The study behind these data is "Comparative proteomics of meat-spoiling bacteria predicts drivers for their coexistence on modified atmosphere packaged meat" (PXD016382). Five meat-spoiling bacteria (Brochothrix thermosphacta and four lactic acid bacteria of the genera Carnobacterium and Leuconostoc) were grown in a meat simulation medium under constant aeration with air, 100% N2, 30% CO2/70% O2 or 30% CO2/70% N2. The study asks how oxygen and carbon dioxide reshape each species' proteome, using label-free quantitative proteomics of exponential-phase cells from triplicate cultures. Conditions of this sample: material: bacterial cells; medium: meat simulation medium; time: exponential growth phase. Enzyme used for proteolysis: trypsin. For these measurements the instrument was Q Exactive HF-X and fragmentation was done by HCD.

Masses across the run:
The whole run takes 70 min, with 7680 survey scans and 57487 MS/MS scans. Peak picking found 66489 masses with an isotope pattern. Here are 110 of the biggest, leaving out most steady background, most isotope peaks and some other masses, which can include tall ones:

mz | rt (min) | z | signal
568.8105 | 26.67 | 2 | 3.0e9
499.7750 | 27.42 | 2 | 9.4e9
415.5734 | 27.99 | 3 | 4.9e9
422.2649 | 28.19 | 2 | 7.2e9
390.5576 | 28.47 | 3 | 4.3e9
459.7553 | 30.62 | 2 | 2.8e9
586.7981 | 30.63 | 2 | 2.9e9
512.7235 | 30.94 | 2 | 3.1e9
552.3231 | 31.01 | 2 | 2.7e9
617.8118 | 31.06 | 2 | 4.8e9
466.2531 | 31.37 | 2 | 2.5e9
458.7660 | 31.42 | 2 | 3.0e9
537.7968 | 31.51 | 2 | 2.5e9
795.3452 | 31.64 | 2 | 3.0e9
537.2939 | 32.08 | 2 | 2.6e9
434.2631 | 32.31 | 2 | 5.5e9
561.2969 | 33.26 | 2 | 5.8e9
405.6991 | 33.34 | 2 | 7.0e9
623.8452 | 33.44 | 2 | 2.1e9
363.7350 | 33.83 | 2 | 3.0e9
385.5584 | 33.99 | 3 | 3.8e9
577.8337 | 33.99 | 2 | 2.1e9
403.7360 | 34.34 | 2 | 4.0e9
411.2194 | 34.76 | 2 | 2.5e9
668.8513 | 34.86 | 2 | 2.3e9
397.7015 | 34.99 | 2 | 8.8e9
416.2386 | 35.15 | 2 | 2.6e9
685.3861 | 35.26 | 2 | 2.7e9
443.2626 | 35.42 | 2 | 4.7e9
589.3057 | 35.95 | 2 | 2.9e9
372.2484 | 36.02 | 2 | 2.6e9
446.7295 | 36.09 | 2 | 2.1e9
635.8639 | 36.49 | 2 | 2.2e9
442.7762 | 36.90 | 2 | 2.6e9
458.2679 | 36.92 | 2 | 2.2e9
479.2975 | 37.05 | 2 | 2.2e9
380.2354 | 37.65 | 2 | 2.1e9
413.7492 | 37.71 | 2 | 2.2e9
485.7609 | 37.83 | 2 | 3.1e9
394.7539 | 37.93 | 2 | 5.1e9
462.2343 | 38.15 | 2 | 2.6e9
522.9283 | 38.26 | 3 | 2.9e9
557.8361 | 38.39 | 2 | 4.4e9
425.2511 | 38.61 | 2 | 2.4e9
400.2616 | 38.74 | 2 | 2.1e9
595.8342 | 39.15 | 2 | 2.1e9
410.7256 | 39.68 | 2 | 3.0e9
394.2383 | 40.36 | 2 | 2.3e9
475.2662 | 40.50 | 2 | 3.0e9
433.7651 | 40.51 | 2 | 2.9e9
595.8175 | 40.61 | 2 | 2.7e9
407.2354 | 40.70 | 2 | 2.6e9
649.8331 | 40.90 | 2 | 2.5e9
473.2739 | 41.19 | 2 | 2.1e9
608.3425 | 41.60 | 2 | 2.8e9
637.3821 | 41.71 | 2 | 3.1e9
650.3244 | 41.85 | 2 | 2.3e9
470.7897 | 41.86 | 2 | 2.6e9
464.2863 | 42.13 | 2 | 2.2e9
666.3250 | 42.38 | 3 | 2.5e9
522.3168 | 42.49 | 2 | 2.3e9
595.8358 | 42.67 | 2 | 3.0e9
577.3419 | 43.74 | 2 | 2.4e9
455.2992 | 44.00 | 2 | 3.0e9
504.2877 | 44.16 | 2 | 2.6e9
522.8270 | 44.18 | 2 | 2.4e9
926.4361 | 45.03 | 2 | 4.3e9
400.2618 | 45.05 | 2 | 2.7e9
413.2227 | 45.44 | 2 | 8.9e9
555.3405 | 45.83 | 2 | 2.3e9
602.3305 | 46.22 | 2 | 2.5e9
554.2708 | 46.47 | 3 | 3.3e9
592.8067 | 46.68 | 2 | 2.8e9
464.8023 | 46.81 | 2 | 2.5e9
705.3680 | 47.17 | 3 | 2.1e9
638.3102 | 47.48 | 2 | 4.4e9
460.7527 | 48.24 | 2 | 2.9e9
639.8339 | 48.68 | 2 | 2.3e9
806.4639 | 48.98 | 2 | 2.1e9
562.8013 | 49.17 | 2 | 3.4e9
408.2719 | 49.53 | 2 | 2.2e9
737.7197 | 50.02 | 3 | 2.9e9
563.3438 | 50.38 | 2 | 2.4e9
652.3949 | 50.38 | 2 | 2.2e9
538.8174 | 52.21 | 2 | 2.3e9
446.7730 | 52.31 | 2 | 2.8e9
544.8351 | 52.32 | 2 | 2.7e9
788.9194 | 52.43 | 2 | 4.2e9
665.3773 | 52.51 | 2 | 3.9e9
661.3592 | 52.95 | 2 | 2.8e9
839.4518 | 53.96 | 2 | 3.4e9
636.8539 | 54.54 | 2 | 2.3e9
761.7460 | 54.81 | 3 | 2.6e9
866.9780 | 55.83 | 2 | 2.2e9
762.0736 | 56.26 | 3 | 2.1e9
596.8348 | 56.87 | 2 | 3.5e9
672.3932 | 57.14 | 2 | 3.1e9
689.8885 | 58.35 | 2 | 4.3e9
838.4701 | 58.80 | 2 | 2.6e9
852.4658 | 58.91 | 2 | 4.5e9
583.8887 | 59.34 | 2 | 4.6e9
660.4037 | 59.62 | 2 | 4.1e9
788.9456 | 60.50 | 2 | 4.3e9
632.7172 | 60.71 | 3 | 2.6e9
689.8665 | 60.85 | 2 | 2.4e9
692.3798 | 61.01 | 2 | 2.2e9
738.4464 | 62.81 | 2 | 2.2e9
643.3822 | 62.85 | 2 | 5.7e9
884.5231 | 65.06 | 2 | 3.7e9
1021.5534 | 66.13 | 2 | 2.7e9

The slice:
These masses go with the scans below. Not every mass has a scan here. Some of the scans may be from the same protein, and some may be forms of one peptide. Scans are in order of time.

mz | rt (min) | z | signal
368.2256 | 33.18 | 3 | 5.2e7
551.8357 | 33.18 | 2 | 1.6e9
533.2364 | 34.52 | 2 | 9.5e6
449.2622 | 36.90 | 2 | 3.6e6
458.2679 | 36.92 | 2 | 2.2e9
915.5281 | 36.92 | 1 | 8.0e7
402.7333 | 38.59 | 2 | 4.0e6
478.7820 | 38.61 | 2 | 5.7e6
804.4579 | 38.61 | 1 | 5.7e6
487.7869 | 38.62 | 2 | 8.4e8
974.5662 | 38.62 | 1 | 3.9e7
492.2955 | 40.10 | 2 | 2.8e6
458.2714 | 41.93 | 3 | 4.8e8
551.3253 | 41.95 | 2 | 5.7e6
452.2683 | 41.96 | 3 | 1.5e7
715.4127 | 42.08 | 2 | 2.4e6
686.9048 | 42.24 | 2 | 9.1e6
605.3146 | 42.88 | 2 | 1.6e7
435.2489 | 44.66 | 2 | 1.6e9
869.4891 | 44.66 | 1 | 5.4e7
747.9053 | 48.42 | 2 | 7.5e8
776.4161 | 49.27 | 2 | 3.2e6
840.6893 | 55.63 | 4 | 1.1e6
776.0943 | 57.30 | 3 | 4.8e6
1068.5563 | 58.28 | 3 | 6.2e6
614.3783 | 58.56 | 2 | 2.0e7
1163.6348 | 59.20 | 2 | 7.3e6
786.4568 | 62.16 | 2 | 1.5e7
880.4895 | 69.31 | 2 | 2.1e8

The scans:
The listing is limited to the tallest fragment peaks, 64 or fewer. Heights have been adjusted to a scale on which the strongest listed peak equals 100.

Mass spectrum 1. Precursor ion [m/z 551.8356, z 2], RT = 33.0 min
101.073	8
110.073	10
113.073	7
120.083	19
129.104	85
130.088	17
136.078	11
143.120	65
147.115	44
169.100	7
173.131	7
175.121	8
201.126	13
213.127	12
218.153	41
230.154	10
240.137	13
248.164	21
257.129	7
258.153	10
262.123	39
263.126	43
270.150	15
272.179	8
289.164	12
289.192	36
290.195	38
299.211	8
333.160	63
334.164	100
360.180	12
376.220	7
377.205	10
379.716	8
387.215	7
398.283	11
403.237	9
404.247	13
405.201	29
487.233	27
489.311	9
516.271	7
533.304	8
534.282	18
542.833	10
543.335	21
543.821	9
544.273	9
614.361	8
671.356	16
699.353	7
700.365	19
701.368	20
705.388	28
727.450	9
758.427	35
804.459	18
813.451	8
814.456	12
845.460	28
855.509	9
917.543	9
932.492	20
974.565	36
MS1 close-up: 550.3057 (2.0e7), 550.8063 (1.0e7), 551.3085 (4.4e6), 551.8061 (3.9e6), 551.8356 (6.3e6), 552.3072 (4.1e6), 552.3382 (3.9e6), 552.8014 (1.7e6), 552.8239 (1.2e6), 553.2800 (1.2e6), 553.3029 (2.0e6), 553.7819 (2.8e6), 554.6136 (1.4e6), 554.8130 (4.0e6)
Matches:
  KGLVSEIQTK - 99%
Peak labels:
* 101.073 = imm. Q
* 129.104 = y1-H2O
* 130.088 = y1-NH3
* 147.115 = y1
* 169.100 = b2-NH3
* 230.154 = y2-H2O
* 248.164 = y2
* 299.211 = b3
* 398.283 = b4
* 489.311 = y4
* 542.833 = parent-H2O²⁺
* 614.361 = b6
* 705.388 = y6
* 727.450 = b7
* 804.459 = y7
* 855.509 = b8
* 917.543 = y8
* 974.565 = y9

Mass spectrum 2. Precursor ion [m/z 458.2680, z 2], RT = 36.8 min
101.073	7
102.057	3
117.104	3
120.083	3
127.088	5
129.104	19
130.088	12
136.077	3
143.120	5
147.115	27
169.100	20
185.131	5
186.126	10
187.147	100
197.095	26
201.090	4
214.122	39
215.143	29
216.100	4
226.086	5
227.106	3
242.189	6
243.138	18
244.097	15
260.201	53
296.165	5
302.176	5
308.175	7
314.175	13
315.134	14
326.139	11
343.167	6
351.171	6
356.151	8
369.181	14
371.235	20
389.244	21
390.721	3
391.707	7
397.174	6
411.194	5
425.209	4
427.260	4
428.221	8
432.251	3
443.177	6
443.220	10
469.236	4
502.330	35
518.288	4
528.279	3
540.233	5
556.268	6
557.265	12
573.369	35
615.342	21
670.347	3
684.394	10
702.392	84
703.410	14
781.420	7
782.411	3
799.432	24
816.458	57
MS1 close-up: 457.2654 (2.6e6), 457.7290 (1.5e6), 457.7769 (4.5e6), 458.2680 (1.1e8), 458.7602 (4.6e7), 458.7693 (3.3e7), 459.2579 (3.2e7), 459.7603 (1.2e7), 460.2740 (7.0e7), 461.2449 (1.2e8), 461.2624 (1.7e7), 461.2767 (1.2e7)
Matches:
  VNEALEIK - 99%
Peak labels:
* 102.057 = imm. E
* 129.104 = y1-H2O
* 130.088 = y1-NH3
* 147.115 = y1
* 185.131 = int(AL)
* 186.126 = a2
* 197.095 = b2-NH3
* 201.090 = int(EA)
* 214.122 = b2
* 215.143 = int(LE-CO)
* 216.100 = int(NE-CO)
* 226.086 = int(NE-H2O)
* 242.189 = y2-H2O
* 243.138 = int(LE)
* 244.097 = int(NE)
* 260.201 = y2
* 296.165 = int(EAL-H2O)
* 314.175 = int(EAL)
* 315.134 = int(NEA)
* 326.139 = b3-NH3
* 343.167 = b3
* 371.235 = y3-H2O
* 389.244 = y3
* 397.174 = b4-NH3
* 427.260 = int(ALEI)
* 428.221 = int(NEAL)
* 443.220 = int(EALE)
* 502.330 = y4
* 573.369 = y5
* 799.432 = y7-NH3
* 816.458 = y7

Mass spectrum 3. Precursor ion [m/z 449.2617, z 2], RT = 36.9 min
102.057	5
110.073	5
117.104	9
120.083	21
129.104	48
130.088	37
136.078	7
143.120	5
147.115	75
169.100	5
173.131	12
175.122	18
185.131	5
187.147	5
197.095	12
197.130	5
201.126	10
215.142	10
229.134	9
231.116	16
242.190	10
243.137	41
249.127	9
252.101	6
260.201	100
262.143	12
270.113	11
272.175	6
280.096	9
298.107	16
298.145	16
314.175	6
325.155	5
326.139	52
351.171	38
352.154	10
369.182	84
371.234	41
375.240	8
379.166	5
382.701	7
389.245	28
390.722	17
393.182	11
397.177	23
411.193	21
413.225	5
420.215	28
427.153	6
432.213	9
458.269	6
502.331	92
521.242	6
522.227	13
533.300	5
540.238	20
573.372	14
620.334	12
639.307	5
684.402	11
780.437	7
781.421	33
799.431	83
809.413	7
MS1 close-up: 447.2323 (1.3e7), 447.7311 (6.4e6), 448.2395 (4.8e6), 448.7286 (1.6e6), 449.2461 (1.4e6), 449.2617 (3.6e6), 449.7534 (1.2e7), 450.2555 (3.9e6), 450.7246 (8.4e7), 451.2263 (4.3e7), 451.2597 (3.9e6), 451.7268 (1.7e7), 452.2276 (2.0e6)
Compared with scan 2, this peptide measures about 18.01 Da lighter. The peaks in common include that scan's y1, y2, y3, y4 and y5. Moved by the same mass: that scan's b3 to 325.155.
Matches:
  VNE[-18.0106]ALEIK - 90%
Peak labels:
* 102.057 = imm. E
* 129.104 = y1-H2O
* 130.088 = y1-NH3
* 147.115 = y1
* 197.095 = b2-NH3
* 242.190 = y2-H2O
* 260.201 = y2
* 314.175 = int(ALE)
* 325.155 = b3
* 371.234 = y3-H2O
* 379.166 = b4-NH3
* 389.245 = y3
* 390.722 = y7-H2O²⁺
* 502.331 = y4
* 573.372 = y5
* 684.402 = y6
* 780.437 = y7-H2O
* 781.421 = y7-NH3

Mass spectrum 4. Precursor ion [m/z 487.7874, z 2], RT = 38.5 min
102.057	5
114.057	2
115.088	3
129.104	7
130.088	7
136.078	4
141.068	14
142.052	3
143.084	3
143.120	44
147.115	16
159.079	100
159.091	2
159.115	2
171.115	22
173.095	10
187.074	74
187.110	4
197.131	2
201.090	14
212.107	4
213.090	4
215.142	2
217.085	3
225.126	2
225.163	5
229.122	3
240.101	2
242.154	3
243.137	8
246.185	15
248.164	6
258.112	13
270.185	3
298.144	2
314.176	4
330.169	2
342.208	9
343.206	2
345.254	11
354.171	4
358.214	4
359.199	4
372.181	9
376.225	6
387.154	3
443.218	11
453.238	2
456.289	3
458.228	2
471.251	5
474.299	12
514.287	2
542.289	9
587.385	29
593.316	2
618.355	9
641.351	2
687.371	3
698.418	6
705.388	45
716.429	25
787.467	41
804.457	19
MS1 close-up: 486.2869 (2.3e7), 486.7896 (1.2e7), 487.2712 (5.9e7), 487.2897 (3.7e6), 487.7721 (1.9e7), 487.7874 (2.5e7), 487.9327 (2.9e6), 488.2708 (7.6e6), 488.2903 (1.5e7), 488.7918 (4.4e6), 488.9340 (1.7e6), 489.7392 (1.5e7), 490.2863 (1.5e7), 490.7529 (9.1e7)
Compared with scan 1, this peptide measures about 128.10 Da lighter. The peaks in common include that scan's y1, y2, y6 and y7. Shifted by that mass: that scan's b3 to 171.115 (b2 here), b4 to 270.185 (b3 here).
Matches:
  GLVSEIQTK - 90%
Peak labels:
* 102.057 = imm. E
* 129.104 = y1-H2O
* 130.088 = y1-NH3
* 143.120 = a2
* 147.115 = y1
* 171.115 = b2
* 248.164 = y2
* 270.185 = b3
* 330.169 = int(SEI)
* 358.214 = y3-H2O
* 359.199 = y3-NH3
* 376.225 = y3
* 458.228 = int(SEIQ)
* 618.355 = y5
* 687.371 = y6-H2O
* 705.388 = y6
* 804.457 = y7
Probable second peptide in the scan: DAAEIEVVK, 2+, precursor 487.27. Ions: b2 187.074, y2 246.185, b3 258.112, y3 345.254, b4 387.154, y4 474.299, y5 587.385, y6 716.429, y7 787.467

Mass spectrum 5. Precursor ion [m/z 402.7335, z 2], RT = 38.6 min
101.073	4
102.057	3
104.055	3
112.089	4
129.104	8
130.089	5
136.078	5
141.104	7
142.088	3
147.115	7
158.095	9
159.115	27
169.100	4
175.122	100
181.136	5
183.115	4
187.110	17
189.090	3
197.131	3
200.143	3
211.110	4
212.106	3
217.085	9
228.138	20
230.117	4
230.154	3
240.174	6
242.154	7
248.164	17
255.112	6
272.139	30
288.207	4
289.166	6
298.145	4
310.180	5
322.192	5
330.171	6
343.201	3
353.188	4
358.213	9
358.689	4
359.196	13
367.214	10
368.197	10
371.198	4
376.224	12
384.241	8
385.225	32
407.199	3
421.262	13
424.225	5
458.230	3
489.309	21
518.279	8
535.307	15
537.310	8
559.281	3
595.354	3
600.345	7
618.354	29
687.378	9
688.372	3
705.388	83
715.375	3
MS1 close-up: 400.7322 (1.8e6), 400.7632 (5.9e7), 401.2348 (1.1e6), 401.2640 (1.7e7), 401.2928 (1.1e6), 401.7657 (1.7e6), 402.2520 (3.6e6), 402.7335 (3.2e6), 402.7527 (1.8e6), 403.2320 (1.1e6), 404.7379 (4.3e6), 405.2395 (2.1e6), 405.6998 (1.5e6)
Against scan 4, this peptide measures about 170.11 Da lighter. The two peak together, so the shorter may have broken off the longer in the ion source. Shared peaks include that scan's y1, y2, y3, y5 and y6.
Matches:
  VSEIQTK - 99%
Peak labels:
* 101.073 = imm. Q
* 102.057 = imm. E
* 129.104 = y1-H2O
* 130.089 = y1-NH3
* 147.115 = y1
* 159.115 = a2
* 169.100 = b2-H2O
* 187.110 = b2
* 230.154 = y2-H2O
* 248.164 = y2
* 298.145 = b3-H2O
* 330.171 = int(SEI)
* 343.201 = int(IQT)
* 353.188 = int(EIQ-H2O)
* 358.213 = y3-H2O
* 359.196 = y3-NH3
* 371.198 = int(EIQ)
* 376.224 = y3
* 458.230 = int(SEIQ)
* 489.309 = y4
* 600.345 = y5-H2O
* 618.354 = y5
* 687.378 = y6-H2O
* 705.388 = y6

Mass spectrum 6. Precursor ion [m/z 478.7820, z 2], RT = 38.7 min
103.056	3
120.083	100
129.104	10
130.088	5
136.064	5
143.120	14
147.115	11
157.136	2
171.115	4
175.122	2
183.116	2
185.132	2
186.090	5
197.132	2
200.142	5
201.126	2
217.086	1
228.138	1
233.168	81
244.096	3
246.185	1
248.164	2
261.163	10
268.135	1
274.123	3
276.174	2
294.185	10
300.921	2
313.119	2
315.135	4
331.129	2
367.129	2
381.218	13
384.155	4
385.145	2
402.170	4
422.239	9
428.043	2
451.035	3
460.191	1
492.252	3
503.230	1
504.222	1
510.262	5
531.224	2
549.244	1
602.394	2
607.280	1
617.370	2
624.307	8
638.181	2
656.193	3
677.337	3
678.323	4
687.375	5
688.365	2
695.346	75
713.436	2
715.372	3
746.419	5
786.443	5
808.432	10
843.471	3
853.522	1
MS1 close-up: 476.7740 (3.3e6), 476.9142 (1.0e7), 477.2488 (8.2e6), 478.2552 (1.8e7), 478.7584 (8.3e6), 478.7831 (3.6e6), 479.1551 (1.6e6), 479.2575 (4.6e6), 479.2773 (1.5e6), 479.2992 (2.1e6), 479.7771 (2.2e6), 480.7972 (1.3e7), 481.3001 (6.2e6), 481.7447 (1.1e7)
Matches:
  GLVS[-18.0106]EIQTK - 20%
  GLVSE[-18.0106]IQTK - 15%
Peak labels for the first candidate:
* 129.104 = y1-H2O
* 130.088 = y1-NH3
* 143.120 = a2
* 147.115 = y1
* 171.115 = b2
* 248.164 = y2
* 687.375 = y6
* 786.443 = y7

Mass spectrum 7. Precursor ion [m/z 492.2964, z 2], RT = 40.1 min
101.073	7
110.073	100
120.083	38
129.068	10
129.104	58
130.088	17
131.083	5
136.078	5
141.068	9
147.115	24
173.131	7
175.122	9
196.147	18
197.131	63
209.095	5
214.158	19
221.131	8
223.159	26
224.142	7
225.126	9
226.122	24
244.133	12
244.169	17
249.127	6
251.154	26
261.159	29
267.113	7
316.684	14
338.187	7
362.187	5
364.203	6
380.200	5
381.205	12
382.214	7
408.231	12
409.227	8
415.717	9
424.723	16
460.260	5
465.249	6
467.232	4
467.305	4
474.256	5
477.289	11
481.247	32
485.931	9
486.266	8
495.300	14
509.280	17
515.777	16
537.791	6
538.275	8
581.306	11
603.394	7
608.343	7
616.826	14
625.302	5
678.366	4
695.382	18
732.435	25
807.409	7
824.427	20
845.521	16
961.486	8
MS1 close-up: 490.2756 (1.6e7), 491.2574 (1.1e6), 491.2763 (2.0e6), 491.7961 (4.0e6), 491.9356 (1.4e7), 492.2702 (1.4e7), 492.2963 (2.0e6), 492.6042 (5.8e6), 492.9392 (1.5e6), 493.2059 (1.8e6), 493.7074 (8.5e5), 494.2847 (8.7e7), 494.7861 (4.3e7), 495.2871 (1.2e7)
Matches: no reliable match

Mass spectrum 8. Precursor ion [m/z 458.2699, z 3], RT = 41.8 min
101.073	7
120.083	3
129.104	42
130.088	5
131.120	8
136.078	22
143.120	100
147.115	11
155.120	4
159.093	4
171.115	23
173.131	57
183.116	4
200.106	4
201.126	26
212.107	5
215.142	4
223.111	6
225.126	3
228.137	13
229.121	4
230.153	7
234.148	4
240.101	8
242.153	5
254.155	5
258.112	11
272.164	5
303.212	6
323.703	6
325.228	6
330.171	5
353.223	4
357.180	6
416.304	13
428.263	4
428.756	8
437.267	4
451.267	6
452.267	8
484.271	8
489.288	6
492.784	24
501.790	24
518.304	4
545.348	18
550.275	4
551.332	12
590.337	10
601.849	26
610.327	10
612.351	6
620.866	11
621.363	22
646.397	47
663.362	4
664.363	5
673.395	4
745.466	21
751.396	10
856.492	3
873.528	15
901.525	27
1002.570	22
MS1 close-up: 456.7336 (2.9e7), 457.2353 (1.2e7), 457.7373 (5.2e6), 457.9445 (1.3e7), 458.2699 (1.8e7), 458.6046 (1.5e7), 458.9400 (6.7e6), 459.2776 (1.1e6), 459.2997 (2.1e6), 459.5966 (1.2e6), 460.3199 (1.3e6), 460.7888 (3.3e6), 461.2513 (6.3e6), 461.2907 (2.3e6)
Matches:
  GLTVEQVTELRK - 99%
Peak labels:
* 101.073 = imm. Q
* 129.104 = y1-H2O
* 130.088 = y1-NH3
* 143.120 = a2
* 147.115 = y1
* 171.115 = b2
* 173.131 = int(TV-CO)
* 183.116 = int(TV-H2O)
* 201.126 = int(TV)
* 215.142 = int(LT)
* 228.137 = int(QV)
* 229.121 = int(VE)
* 240.101 = int(EQ-H2O)
* 254.155 = b3-H2O
* 258.112 = int(EQ)
* 272.164 = b3
* 323.703 = y5²⁺
* 330.171 = int(TVE)
* 353.223 = b4-H2O
* 357.180 = int(VEQ)
* 416.304 = y3
* 428.263 = y7-H2O²⁺
* 428.756 = y7-NH3²⁺
* 437.267 = y7²⁺
* 452.267 = parent-H2O³⁺
* 492.784 = y8-H2O²⁺
* 501.790 = y8²⁺
* 545.348 = y4
* 601.849 = y10²⁺
* 610.327 = b6-H2O
* 646.397 = y5
* 745.466 = y6
* 856.492 = y7-NH3
* 873.528 = y7
* 1002.570 = y8

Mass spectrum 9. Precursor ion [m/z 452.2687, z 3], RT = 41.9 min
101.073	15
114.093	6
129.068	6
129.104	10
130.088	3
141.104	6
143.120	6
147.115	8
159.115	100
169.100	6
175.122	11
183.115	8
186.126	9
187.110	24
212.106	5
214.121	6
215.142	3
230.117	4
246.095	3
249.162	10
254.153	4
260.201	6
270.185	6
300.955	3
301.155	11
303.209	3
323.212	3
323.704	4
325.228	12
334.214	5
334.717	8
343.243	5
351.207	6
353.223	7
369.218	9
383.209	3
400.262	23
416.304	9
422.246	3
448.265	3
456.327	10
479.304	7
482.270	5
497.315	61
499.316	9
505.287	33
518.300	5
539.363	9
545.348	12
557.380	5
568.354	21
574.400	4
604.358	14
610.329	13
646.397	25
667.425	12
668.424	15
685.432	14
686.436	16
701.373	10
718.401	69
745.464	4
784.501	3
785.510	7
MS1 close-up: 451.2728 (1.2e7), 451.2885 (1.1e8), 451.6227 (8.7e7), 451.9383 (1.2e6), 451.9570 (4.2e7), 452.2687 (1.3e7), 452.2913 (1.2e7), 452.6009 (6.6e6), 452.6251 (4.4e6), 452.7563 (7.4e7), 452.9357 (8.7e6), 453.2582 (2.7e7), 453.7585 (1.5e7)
Matches:
  GLTVE[-18.0106]QVTELRK - 25%
  GLT[-18.0106]VEQVTELRK - 15%
Peak labels for the first candidate:
* 101.073 = imm. Q
* 129.104 = y1-H2O
* 130.088 = y1-NH3
* 143.120 = a2
* 147.115 = y1
* 254.153 = b3-H2O
* 323.704 = y5²⁺
* 353.223 = b4-H2O
* 416.304 = y3
* 482.270 = b5
* 545.348 = y4
* 610.329 = b6
* 646.397 = y5
* 745.464 = y6

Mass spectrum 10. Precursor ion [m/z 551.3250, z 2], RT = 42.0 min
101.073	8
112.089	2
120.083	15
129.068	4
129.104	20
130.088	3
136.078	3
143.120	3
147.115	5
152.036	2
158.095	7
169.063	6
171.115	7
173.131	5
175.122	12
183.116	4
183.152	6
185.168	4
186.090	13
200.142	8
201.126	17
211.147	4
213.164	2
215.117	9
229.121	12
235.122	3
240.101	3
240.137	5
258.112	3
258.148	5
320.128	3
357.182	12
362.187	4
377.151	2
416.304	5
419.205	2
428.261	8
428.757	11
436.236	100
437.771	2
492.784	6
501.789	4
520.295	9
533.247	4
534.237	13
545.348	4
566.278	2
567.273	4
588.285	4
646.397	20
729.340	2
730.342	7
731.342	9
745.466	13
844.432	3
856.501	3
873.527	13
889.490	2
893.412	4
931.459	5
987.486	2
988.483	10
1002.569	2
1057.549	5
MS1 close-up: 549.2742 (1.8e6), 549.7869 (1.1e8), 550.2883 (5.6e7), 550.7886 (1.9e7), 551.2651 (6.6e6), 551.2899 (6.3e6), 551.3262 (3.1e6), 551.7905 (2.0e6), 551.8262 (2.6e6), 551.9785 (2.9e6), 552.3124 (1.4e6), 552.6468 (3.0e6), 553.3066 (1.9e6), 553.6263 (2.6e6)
Compared with scan 8, this peptide measures about 271.15 Da lighter. The two peak together, so the shorter may have broken off the longer in the ion source. Shared peaks include that scan's y1, y3, y4, y5, y6, y7, y8 and y8²⁺.
Matches:
  VEQVTELRK - 99%
Peak labels:
* 101.073 = imm. Q
* 112.089 = imm. R-NH3
* 129.104 = y1-H2O
* 130.088 = y1-NH3
* 147.115 = y1
* 201.126 = a2
* 229.121 = b2
* 357.182 = b3
* 416.304 = y3
* 428.261 = y7-H2O²⁺
* 428.757 = y7-NH3²⁺
* 492.784 = y8-H2O²⁺
* 501.789 = y8²⁺
* 545.348 = y4
* 646.397 = y5
* 745.466 = y6
* 856.501 = y7-NH3
* 873.527 = y7
* 1002.569 = y8

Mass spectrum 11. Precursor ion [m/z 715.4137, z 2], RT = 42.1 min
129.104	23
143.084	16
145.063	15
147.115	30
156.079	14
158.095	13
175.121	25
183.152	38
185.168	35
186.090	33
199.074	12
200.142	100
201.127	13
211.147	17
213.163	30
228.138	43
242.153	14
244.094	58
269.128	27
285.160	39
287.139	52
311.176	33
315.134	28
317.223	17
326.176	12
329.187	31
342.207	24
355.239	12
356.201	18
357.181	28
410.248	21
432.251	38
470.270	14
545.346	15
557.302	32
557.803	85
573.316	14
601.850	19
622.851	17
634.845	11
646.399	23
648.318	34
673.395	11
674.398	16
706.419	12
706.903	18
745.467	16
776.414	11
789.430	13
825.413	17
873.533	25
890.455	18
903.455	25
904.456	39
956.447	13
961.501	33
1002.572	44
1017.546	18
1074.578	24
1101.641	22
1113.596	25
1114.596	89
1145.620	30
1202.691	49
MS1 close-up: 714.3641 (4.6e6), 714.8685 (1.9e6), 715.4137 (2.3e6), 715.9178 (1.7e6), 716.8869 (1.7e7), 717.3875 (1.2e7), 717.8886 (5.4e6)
Compared with scan 8, this peptide measures about 57.02 Da heavier. Shared peaks include that scan's y1, y4, y5, y6, y7, y8 and y10²⁺. Shifted by that mass: that scan's b2 to 228.138, b3 to 329.187.
Matches:
  [+57.0215]-GLTVEQVTELRK - 55%
Peak labels:
* 129.104 = y1-H2O
* 147.115 = y1
* 200.142 = a2
* 228.138 = b2
* 311.176 = b3-H2O
* 329.187 = b3
* 357.181 = int(VEQ)
* 410.248 = b4-H2O
* 545.346 = y4
* 557.302 = b5
* 601.850 = y10²⁺
* 646.399 = y5
* 706.903 = parent-NH3²⁺
* 745.467 = y6
* 873.533 = y7
* 1002.572 = y8
* 1101.641 = y9
* 1202.691 = y10

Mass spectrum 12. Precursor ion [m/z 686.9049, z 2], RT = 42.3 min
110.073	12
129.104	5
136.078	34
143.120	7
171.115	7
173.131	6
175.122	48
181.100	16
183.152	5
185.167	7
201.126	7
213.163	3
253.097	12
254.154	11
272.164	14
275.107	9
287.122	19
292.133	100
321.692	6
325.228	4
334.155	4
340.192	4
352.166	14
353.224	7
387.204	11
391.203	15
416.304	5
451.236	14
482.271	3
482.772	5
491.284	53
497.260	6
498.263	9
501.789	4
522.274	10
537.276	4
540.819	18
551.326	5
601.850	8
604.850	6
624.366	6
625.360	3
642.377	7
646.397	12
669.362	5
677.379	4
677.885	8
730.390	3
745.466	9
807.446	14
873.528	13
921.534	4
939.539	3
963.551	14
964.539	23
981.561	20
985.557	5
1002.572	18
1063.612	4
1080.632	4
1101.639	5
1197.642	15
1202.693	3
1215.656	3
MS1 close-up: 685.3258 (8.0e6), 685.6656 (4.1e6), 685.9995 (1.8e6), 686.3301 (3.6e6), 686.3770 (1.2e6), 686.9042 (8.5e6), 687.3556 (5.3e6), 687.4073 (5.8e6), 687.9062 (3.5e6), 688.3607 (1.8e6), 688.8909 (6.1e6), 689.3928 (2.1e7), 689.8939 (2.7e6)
Same neutral mass as scan 8, at another charge and at about the same time. Recurring here: scan 8's b3, y3, y5, y6, y7, y8, y8²⁺ and y10²⁺.
Matches:
  GLTVEQVTELRK - 99%
Peak labels:
* 129.104 = y1-H2O
* 143.120 = a2
* 171.115 = b2
* 254.154 = b3-H2O
* 272.164 = b3
* 353.224 = b4-H2O
* 416.304 = y3
* 482.271 = b5-H2O
* 501.789 = y8²⁺
* 551.326 = y9²⁺
* 601.850 = y10²⁺
* 646.397 = y5
* 745.466 = y6
* 873.528 = y7
* 1002.572 = y8
* 1101.639 = y9
* 1202.693 = y10

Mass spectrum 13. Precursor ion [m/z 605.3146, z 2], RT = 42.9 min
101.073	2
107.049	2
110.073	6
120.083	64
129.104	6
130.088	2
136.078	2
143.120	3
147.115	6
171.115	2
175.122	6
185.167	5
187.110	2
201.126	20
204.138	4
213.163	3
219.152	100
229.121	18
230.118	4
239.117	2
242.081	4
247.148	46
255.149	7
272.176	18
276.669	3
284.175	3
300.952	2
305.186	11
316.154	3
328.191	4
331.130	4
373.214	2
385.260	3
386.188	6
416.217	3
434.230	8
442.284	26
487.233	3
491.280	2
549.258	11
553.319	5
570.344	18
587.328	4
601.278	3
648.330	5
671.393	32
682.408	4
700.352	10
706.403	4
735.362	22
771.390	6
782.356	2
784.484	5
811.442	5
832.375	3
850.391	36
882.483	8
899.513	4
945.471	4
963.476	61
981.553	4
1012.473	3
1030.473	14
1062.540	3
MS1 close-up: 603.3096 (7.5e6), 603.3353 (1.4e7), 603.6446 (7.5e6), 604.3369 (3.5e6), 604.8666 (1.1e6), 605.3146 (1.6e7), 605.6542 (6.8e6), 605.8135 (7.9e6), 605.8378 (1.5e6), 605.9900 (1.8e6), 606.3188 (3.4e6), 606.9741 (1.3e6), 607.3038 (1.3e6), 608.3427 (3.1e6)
Matches:
  FVIDSVDETGK - 99%
Peak labels:
* 120.083 = imm. F
* 129.104 = y1-H2O
* 130.088 = y1-NH3
* 147.115 = y1
* 185.167 = int(VI-CO)
* 187.110 = y2-NH3
* 201.126 = int(ID-CO)
* 204.138 = y2
* 213.163 = int(VI)
* 219.152 = a2
* 229.121 = int(ID)
* 247.148 = b2
* 305.186 = y3
* 316.154 = y6-NH3²⁺
* 328.191 = int(VID)
* 416.217 = y4-H2O
* 434.230 = y4
* 549.258 = y5
* 648.330 = y6
* 735.362 = y7
* 832.375 = y8-H2O
* 850.391 = y8
* 945.471 = y9-H2O
* 963.476 = y9
* 1062.540 = y10
Probable second peptide in the scan: TFHTGGVAGSDITQGLPR, 3+, precursor 605.32. Ions: y1 175.122, y2 272.176, y3 385.260, b3 386.188, y4 442.284, y5 570.344, b6 601.278, y6 671.393, b7 700.352, b8 771.390, b11 1030.473

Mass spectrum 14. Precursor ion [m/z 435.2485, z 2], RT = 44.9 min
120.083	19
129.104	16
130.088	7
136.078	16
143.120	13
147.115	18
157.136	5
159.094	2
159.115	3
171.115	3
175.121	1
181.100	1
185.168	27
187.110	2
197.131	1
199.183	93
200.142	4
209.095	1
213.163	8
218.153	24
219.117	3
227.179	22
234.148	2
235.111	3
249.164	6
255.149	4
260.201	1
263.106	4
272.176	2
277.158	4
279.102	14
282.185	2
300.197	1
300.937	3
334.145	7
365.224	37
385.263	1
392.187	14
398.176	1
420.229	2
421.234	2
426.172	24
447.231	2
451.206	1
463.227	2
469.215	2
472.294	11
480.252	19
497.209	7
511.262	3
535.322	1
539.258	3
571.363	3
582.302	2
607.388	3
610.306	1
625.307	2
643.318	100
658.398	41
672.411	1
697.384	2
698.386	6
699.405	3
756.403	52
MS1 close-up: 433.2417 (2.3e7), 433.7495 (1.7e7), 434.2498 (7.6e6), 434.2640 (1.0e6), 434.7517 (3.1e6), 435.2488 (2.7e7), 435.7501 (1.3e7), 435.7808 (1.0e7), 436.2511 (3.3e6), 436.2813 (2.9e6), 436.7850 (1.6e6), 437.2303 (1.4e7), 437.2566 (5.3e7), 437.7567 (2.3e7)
Matches:
  ILYDFAK - 95%
Peak labels:
* 120.083 = imm. F
* 129.104 = y1-H2O
* 130.088 = y1-NH3
* 136.078 = imm. Y
* 147.115 = y1
* 199.183 = a2
* 200.142 = y2-H2O
* 218.153 = y2
* 219.117 = int(FA)
* 227.179 = b2
* 235.111 = int(DF-CO)
* 249.164 = int(LY-CO)
* 263.106 = int(DF)
* 277.158 = int(LY)
* 279.102 = int(YD)
* 334.145 = int(DFA)
* 365.224 = y3
* 392.187 = int(LYD)
* 426.172 = int(YDF)
* 463.227 = y4-NH3
* 480.252 = y4
* 497.209 = int(YDFA)
* 539.258 = int(LYDF)
* 625.307 = y5-H2O
* 643.318 = y5
* 756.403 = y6

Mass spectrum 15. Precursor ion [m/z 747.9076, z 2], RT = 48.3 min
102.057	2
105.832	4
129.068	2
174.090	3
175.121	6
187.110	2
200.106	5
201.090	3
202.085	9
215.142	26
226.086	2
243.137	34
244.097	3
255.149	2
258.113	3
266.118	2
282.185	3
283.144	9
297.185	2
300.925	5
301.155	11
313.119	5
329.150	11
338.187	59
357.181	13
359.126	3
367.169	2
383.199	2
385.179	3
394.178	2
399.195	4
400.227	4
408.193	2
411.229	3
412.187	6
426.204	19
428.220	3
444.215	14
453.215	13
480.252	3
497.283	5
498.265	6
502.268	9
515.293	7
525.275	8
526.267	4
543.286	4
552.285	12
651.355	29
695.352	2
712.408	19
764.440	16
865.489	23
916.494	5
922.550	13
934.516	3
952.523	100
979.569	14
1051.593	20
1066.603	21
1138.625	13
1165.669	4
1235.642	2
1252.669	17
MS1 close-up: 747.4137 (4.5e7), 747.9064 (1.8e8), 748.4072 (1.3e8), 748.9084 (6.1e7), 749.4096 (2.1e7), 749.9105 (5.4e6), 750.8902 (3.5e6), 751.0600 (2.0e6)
Matches:
  LENSVSTIVVDYR - 99%
Peak labels:
* 102.057 = imm. E
* 174.090 = int(NS-CO)
* 175.121 = y1
* 187.110 = int(SV)
* 202.085 = int(NS)
* 215.142 = a2
* 226.086 = int(EN-H2O)
* 243.137 = b2
* 244.097 = int(EN)
* 283.144 = int(NSV-H2O)
* 301.155 = int(NSV)
* 338.187 = y2
* 357.181 = b3
* 426.204 = b4-H2O
* 444.215 = b4
* 453.215 = y3
* 515.293 = a5
* 525.275 = b5-H2O
* 543.286 = b5
* 552.285 = y4
* 651.355 = y5
* 764.440 = y6
* 865.489 = y7
* 934.516 = y8-H2O
* 952.523 = y8
* 1051.593 = y9
* 1138.625 = y10
* 1235.642 = y11-NH3
* 1252.669 = y11
Probable second peptide in the scan: AGAEVSGPIPLPTER, 2+, precursor 747.41. Ions: b2 129.068, b3 200.106, b4 329.150, b5 428.220, y4 502.268, y6 712.408, y8 922.550, y9 979.569, y10 1066.603, y11 1165.669

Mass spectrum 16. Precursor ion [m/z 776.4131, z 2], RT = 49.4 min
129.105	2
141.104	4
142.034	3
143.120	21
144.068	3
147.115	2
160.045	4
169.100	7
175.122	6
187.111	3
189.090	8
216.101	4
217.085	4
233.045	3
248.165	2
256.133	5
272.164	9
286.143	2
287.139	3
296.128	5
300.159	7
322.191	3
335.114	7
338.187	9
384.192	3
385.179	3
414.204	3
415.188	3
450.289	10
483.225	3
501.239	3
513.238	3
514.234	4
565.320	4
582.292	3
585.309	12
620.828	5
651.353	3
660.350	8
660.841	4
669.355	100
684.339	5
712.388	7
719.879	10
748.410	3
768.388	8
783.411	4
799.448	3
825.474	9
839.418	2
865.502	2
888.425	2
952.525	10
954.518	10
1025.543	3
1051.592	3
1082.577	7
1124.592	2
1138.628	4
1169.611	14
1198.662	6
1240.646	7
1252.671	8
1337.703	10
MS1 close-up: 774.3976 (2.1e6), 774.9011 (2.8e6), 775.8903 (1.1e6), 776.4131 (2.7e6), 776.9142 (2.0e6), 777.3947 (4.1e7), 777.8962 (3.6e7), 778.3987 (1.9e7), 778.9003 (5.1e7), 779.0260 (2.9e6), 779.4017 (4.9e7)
Relative to scan 15, the neutral mass is about 57.01 Da heavier. Recurring here: scan 15's y1, y2, y5, y8, y9, y10 and y11. Shifted by that mass: scan 15's b4 to 501.239.
Matches:
  [+57.0215]-LENSVSTIVVDYR - 75%
Peak labels:
* 143.120 = a1
* 175.122 = y1
* 272.164 = a2
* 300.159 = b2
* 338.187 = y2
* 414.204 = b3
* 483.225 = b4-H2O
* 501.239 = b4
* 582.292 = b5-H2O
* 651.353 = y5
* 952.525 = y8
* 1051.592 = y9
* 1138.628 = y10
* 1252.671 = y11

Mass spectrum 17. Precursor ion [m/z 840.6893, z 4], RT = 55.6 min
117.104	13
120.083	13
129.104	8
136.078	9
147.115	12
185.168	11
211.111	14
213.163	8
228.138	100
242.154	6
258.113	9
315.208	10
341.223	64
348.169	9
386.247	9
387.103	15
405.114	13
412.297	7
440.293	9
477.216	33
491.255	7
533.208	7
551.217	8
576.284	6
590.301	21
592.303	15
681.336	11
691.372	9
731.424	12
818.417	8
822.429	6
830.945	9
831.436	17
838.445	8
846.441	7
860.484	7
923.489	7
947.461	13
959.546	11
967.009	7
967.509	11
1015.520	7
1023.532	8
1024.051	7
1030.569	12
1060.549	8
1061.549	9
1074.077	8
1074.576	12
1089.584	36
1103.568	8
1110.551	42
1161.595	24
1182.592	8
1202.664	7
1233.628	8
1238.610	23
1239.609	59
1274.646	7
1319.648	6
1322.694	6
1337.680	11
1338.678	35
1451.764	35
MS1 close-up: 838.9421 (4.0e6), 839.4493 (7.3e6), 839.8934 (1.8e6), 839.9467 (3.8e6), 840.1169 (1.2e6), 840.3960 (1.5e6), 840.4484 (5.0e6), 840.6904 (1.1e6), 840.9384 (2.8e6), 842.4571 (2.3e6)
Matches:
  RAATAANYEGLNEVLTGPNAIAFSNDDVVAPAK - 60%
Peak labels:
* 120.083 = imm. F
* 129.104 = y1-H2O
* 136.078 = imm. Y
* 147.115 = y1
* 315.208 = y3
* 386.247 = y4
* 681.336 = b13²⁺
* 1015.520 = y10
* 1233.628 = y12
Probable second peptide in the scan: VQLVGDDLFVTNTEK, 2+, precursor 839.45. Ions: b2 228.138, b3 341.223, b4 440.293, y4 491.255, y5 592.303, y6 691.372, y7 838.445, y11 1238.610, y12 1337.680

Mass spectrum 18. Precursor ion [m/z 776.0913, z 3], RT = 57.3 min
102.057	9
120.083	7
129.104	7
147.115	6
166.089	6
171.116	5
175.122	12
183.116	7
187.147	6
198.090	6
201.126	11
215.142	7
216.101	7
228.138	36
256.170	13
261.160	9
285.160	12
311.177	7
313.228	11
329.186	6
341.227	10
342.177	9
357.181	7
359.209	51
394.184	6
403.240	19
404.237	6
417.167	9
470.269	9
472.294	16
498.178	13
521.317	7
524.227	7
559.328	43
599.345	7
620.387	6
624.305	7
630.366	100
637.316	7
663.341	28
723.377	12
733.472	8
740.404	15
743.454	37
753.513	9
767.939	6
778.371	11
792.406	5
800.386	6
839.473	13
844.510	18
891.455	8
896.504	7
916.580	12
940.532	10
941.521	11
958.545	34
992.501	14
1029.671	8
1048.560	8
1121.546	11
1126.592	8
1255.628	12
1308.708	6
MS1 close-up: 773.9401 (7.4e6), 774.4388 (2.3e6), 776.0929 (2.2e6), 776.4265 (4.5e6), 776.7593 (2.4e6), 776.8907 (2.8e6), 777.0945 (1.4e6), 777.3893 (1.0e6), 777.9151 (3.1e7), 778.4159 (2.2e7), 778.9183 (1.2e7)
Matches:
  AGVIEGNVVSAEEINTIASLPSR - 99%
Peak labels:
* 102.057 = imm. E
* 175.122 = y1
* 183.116 = int(SL-H2O)
* 187.147 = int(TI-CO)
* 198.090 = int(NT-H2O)
* 201.126 = int(SL)
* 215.142 = int(TI)
* 216.101 = int(NT)
* 228.138 = b3
* 311.177 = int(INT-H2O)
* 313.228 = a4
* 329.186 = int(INT)
* 341.227 = b4
* 357.181 = int(EIN)
* 359.209 = y3
* 417.167 = int(SAEE)
* 470.269 = b5
* 472.294 = y4
* 559.328 = y5
* 624.305 = b7-NH3
* 630.366 = y6
* 723.377 = b8-NH3
* 740.404 = b8
* 743.454 = y7
* 839.473 = b9
* 940.532 = y9-H2O
* 941.521 = y9-NH3
* 958.545 = y9
* 1126.592 = b12
* 1255.628 = b13
Probable second peptide in the scan: VANFETLDPLM[+15.9949]MR, 2+, precursor 776.89. Ions: b2 171.116, b3 285.160, y5 663.341, y6 778.371, y7 891.455, y8 992.501, y9 1121.546

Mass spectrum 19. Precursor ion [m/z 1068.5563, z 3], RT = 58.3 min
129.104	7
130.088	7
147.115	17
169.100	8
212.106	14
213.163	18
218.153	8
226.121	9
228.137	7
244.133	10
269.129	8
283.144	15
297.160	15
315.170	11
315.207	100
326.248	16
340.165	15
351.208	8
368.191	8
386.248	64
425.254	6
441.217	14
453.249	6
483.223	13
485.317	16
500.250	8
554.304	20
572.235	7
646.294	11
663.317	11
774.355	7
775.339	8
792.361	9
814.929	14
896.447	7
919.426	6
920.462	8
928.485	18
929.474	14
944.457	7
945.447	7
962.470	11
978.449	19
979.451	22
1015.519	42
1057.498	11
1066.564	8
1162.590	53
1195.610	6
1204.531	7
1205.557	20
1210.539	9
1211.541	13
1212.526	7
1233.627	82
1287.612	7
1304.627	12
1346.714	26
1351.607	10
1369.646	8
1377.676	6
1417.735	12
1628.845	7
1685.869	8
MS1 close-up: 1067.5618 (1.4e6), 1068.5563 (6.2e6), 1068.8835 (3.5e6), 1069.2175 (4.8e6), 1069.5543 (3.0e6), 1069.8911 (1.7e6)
Matches:
  AATAANYEGLNEVLTGPNAIAFSNDDVVAPAK - 90%
Peak labels:
* 129.104 = y1-H2O
* 130.088 = y1-NH3
* 147.115 = y1
* 169.100 = int(AP)
* 212.106 = int(PN)
* 213.163 = int(VL)
* 218.153 = y2
* 226.121 = b3-H2O
* 228.137 = int(LN)
* 244.133 = b3
* 269.129 = int(GPN)
* 283.144 = int(PNA)
* 297.160 = b4-H2O
* 315.170 = b4
* 315.207 = y3
* 340.165 = int(GPNA)
* 386.248 = y4
* 483.223 = b6-NH3
* 485.317 = y5
* 500.250 = b6
* 646.294 = b7-NH3
* 663.317 = b7
* 774.355 = b8-H2O
* 775.339 = b8-NH3
* 792.361 = b8
* 814.929 = y16²⁺
* 928.485 = y9
* 944.457 = b10-H2O
* 945.447 = b10-NH3
* 962.470 = b10
* 1015.519 = y10
* 1162.590 = y11
* 1205.557 = b12
* 1233.627 = y12
* 1287.612 = b13-NH3
* 1304.627 = b13
* 1346.714 = y13
* 1628.845 = y16
* 1685.869 = y17

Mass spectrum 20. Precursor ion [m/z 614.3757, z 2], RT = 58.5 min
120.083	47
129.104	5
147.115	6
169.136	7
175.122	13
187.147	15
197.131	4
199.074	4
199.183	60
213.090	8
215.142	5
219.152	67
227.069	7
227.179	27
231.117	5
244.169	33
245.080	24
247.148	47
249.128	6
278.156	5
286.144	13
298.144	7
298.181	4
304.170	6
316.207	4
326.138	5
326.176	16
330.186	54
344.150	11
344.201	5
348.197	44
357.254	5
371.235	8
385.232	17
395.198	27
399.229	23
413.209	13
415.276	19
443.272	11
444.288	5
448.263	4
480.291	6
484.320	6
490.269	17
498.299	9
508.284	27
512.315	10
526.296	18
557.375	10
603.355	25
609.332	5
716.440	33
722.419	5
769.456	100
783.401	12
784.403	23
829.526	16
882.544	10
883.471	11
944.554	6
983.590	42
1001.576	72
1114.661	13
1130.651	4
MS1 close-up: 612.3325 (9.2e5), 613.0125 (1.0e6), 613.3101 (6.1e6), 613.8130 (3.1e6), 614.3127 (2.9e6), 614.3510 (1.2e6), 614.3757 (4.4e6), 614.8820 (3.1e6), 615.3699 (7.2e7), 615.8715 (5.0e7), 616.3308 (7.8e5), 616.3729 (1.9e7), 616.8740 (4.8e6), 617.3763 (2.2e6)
Matches:
  ILGDIIISIDR - 99%
Peak labels:
* 175.122 = y1
* 199.183 = a2
* 227.179 = b2
* 286.144 = int(LGD)
* 371.235 = a4
* 399.229 = b4
* 484.320 = a5
* 490.269 = y4
* 512.315 = b5
* 603.355 = y5
* 716.440 = y6
* 829.526 = y7
* 944.554 = y8
* 1001.576 = y9
* 1114.661 = y10
Probable second peptide in the scan: VFTIPDISIPK, 2+, precursor 615.37. Ions: y1 147.115, y2 244.169, b2 247.148, b3 348.197, y3 357.254, y4 444.288, y5 557.375, y7 769.456, y8 882.544, y9 983.590

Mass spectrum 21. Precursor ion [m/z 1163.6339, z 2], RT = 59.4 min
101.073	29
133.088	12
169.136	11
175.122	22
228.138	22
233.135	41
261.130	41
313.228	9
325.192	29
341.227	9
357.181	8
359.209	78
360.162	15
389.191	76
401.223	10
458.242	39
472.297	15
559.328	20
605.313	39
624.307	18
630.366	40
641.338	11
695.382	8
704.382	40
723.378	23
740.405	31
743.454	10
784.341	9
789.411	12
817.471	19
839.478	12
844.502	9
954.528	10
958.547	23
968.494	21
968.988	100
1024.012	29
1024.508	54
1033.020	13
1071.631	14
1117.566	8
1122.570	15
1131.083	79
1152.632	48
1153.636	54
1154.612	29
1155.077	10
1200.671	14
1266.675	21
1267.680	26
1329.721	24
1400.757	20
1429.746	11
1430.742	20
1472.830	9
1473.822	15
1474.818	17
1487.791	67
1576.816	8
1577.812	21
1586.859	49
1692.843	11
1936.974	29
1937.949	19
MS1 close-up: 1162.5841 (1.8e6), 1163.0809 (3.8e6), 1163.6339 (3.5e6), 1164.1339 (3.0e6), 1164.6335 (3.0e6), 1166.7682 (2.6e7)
The same neutral mass as scan 18, at another charge, but 2 min later. Recurring here: that scan's b9, y1, y3, y4, y5, y6, y7 and y9.
Matches:
  AGVIEGNVVSAEEINTIASLPSR - 99%
Peak labels:
* 101.073 = a2
* 175.122 = y1
* 228.138 = b3
* 313.228 = a4
* 341.227 = b4
* 357.181 = int(EIN)
* 359.209 = y3
* 472.297 = y4
* 559.328 = y5
* 624.307 = b7-NH3
* 630.366 = y6
* 641.338 = b7
* 723.378 = b8-NH3
* 740.405 = b8
* 743.454 = y7
* 839.478 = b9
* 844.502 = y8
* 958.547 = y9
* 1071.631 = y10
* 1200.671 = y11
* 1329.721 = y12
* 1400.757 = y13
* 1487.791 = y14
* 1586.859 = y15
Probable second peptide in the scan: M[+15.9949]IQPFDFYNPTHIVFGPER, 2+, precursor 1162.58. Ions: b2 261.130, b3 389.191, y3 401.223, y4 458.242, y5 605.313, y6 704.382, y7 817.471, y8 954.528, y10 1152.632, y11 1266.675, y12 1429.746, y13 1576.816

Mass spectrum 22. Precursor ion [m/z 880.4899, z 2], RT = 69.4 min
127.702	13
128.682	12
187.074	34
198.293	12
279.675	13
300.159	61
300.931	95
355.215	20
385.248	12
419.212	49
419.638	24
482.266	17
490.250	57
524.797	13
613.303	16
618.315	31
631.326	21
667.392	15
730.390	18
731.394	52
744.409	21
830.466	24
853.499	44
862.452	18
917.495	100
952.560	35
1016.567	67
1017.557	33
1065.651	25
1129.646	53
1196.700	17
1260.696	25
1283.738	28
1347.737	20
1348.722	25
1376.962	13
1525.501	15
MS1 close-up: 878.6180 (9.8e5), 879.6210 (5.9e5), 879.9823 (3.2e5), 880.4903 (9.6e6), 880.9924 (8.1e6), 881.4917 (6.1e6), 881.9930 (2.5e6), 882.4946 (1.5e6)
Matches:
  EGLLSMLVSVLQAPM[+15.9949]R - 99%
Peak labels:
* 187.074 = b2
* 300.159 = b3
* 355.215 = y3-CH4SO
* 419.212 = y3
* 482.266 = b5-H2O
* 490.250 = y4
* 613.303 = b6-H2O
* 618.315 = y5
* 631.326 = b6
* 667.392 = y6-CH4SO
* 731.394 = y6
* 744.409 = b7
* 830.466 = y7
* 853.499 = y8-CH4SO
* 917.495 = y8
* 1016.567 = y9
* 1065.651 = y10-CH4SO
* 1129.646 = y10
* 1196.700 = y11-CH4SO
* 1260.696 = y11
* 1283.738 = y12-CH4SO
* 1347.737 = y12

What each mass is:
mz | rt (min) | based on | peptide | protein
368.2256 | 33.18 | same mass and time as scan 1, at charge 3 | KGLVSEIQTK | rplJ
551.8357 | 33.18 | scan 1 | KGLVSEIQTK | rplJ
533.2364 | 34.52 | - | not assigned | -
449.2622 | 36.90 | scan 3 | VNE[-18.0106]ALEIK | rplJ
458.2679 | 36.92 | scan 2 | VNEALEIK | rplJ
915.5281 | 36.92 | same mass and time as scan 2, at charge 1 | VNEALEIK | rplJ
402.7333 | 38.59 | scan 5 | VSEIQTK | rplJ
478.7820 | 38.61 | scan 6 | GLVS[-18.0106]EIQTK (only a guess) | rplJ, if the peptide is right
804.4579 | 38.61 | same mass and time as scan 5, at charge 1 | VSEIQTK | rplJ
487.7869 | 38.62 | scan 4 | GLVSEIQTK | rplJ
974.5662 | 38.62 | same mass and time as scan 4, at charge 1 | GLVSEIQTK | rplJ
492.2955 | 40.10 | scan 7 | not assigned | -
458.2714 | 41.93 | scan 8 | GLTVEQVTELRK | rplJ
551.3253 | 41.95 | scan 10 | VEQVTELRK | rplJ
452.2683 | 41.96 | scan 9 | GLTVE[-18.0106]QVTELRK (only a guess) | rplJ, if the peptide is right
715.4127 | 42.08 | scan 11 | [+57.0215]-GLTVEQVTELRK (uncertain) | rplJ, if the peptide is right
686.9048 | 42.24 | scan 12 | GLTVEQVTELRK | rplJ
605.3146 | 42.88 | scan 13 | FVIDSVDETGK | rnrY
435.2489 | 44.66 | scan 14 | ILYDFAK | rplJ
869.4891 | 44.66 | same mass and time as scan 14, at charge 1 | ILYDFAK | rplJ
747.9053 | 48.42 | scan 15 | LENSVSTIVVDYR | rplJ
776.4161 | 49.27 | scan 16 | [+57.0215]-LENSVSTIVVDYR (uncertain) | rplJ, if the peptide is right
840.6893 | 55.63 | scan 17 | RAATAANYEGLNEVLTGPNAIAFSNDDVVAPAK (uncertain) | rplJ, if the peptide is right
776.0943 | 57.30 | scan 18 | AGVIEGNVVSAEEINTIASLPSR | rplJ
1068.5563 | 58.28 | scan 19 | AATAANYEGLNEVLTGPNAIAFSNDDVVAPAK | rplJ
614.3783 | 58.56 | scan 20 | ILGDIIISIDR | rnrY
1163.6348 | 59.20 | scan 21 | AGVIEGNVVSAEEINTIASLPSR | rplJ
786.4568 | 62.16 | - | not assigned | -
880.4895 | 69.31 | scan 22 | EGLLSMLVSVLQAPM[+15.9949]R | rplJ

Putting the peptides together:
- Scans 1, 2, 3, 4, 5, 8, 10, 12, 14, 15, 18, 19, 21 and 22: 11 peptides of Large ribosomal subunit protein uL10 (rplJ, A0A1D2L463). These scans cover residues 11-45 and 65-150 of its 168 residues. Scans 6, 9, 11, 16 and 17 may belong here too.
- Scans 13 and 20: 2 peptides of Endoribonuclease YbeY (rnrY, A0A1D2KAJ2). These scans cover residues 3-13 and 93-103 of its 160 residues.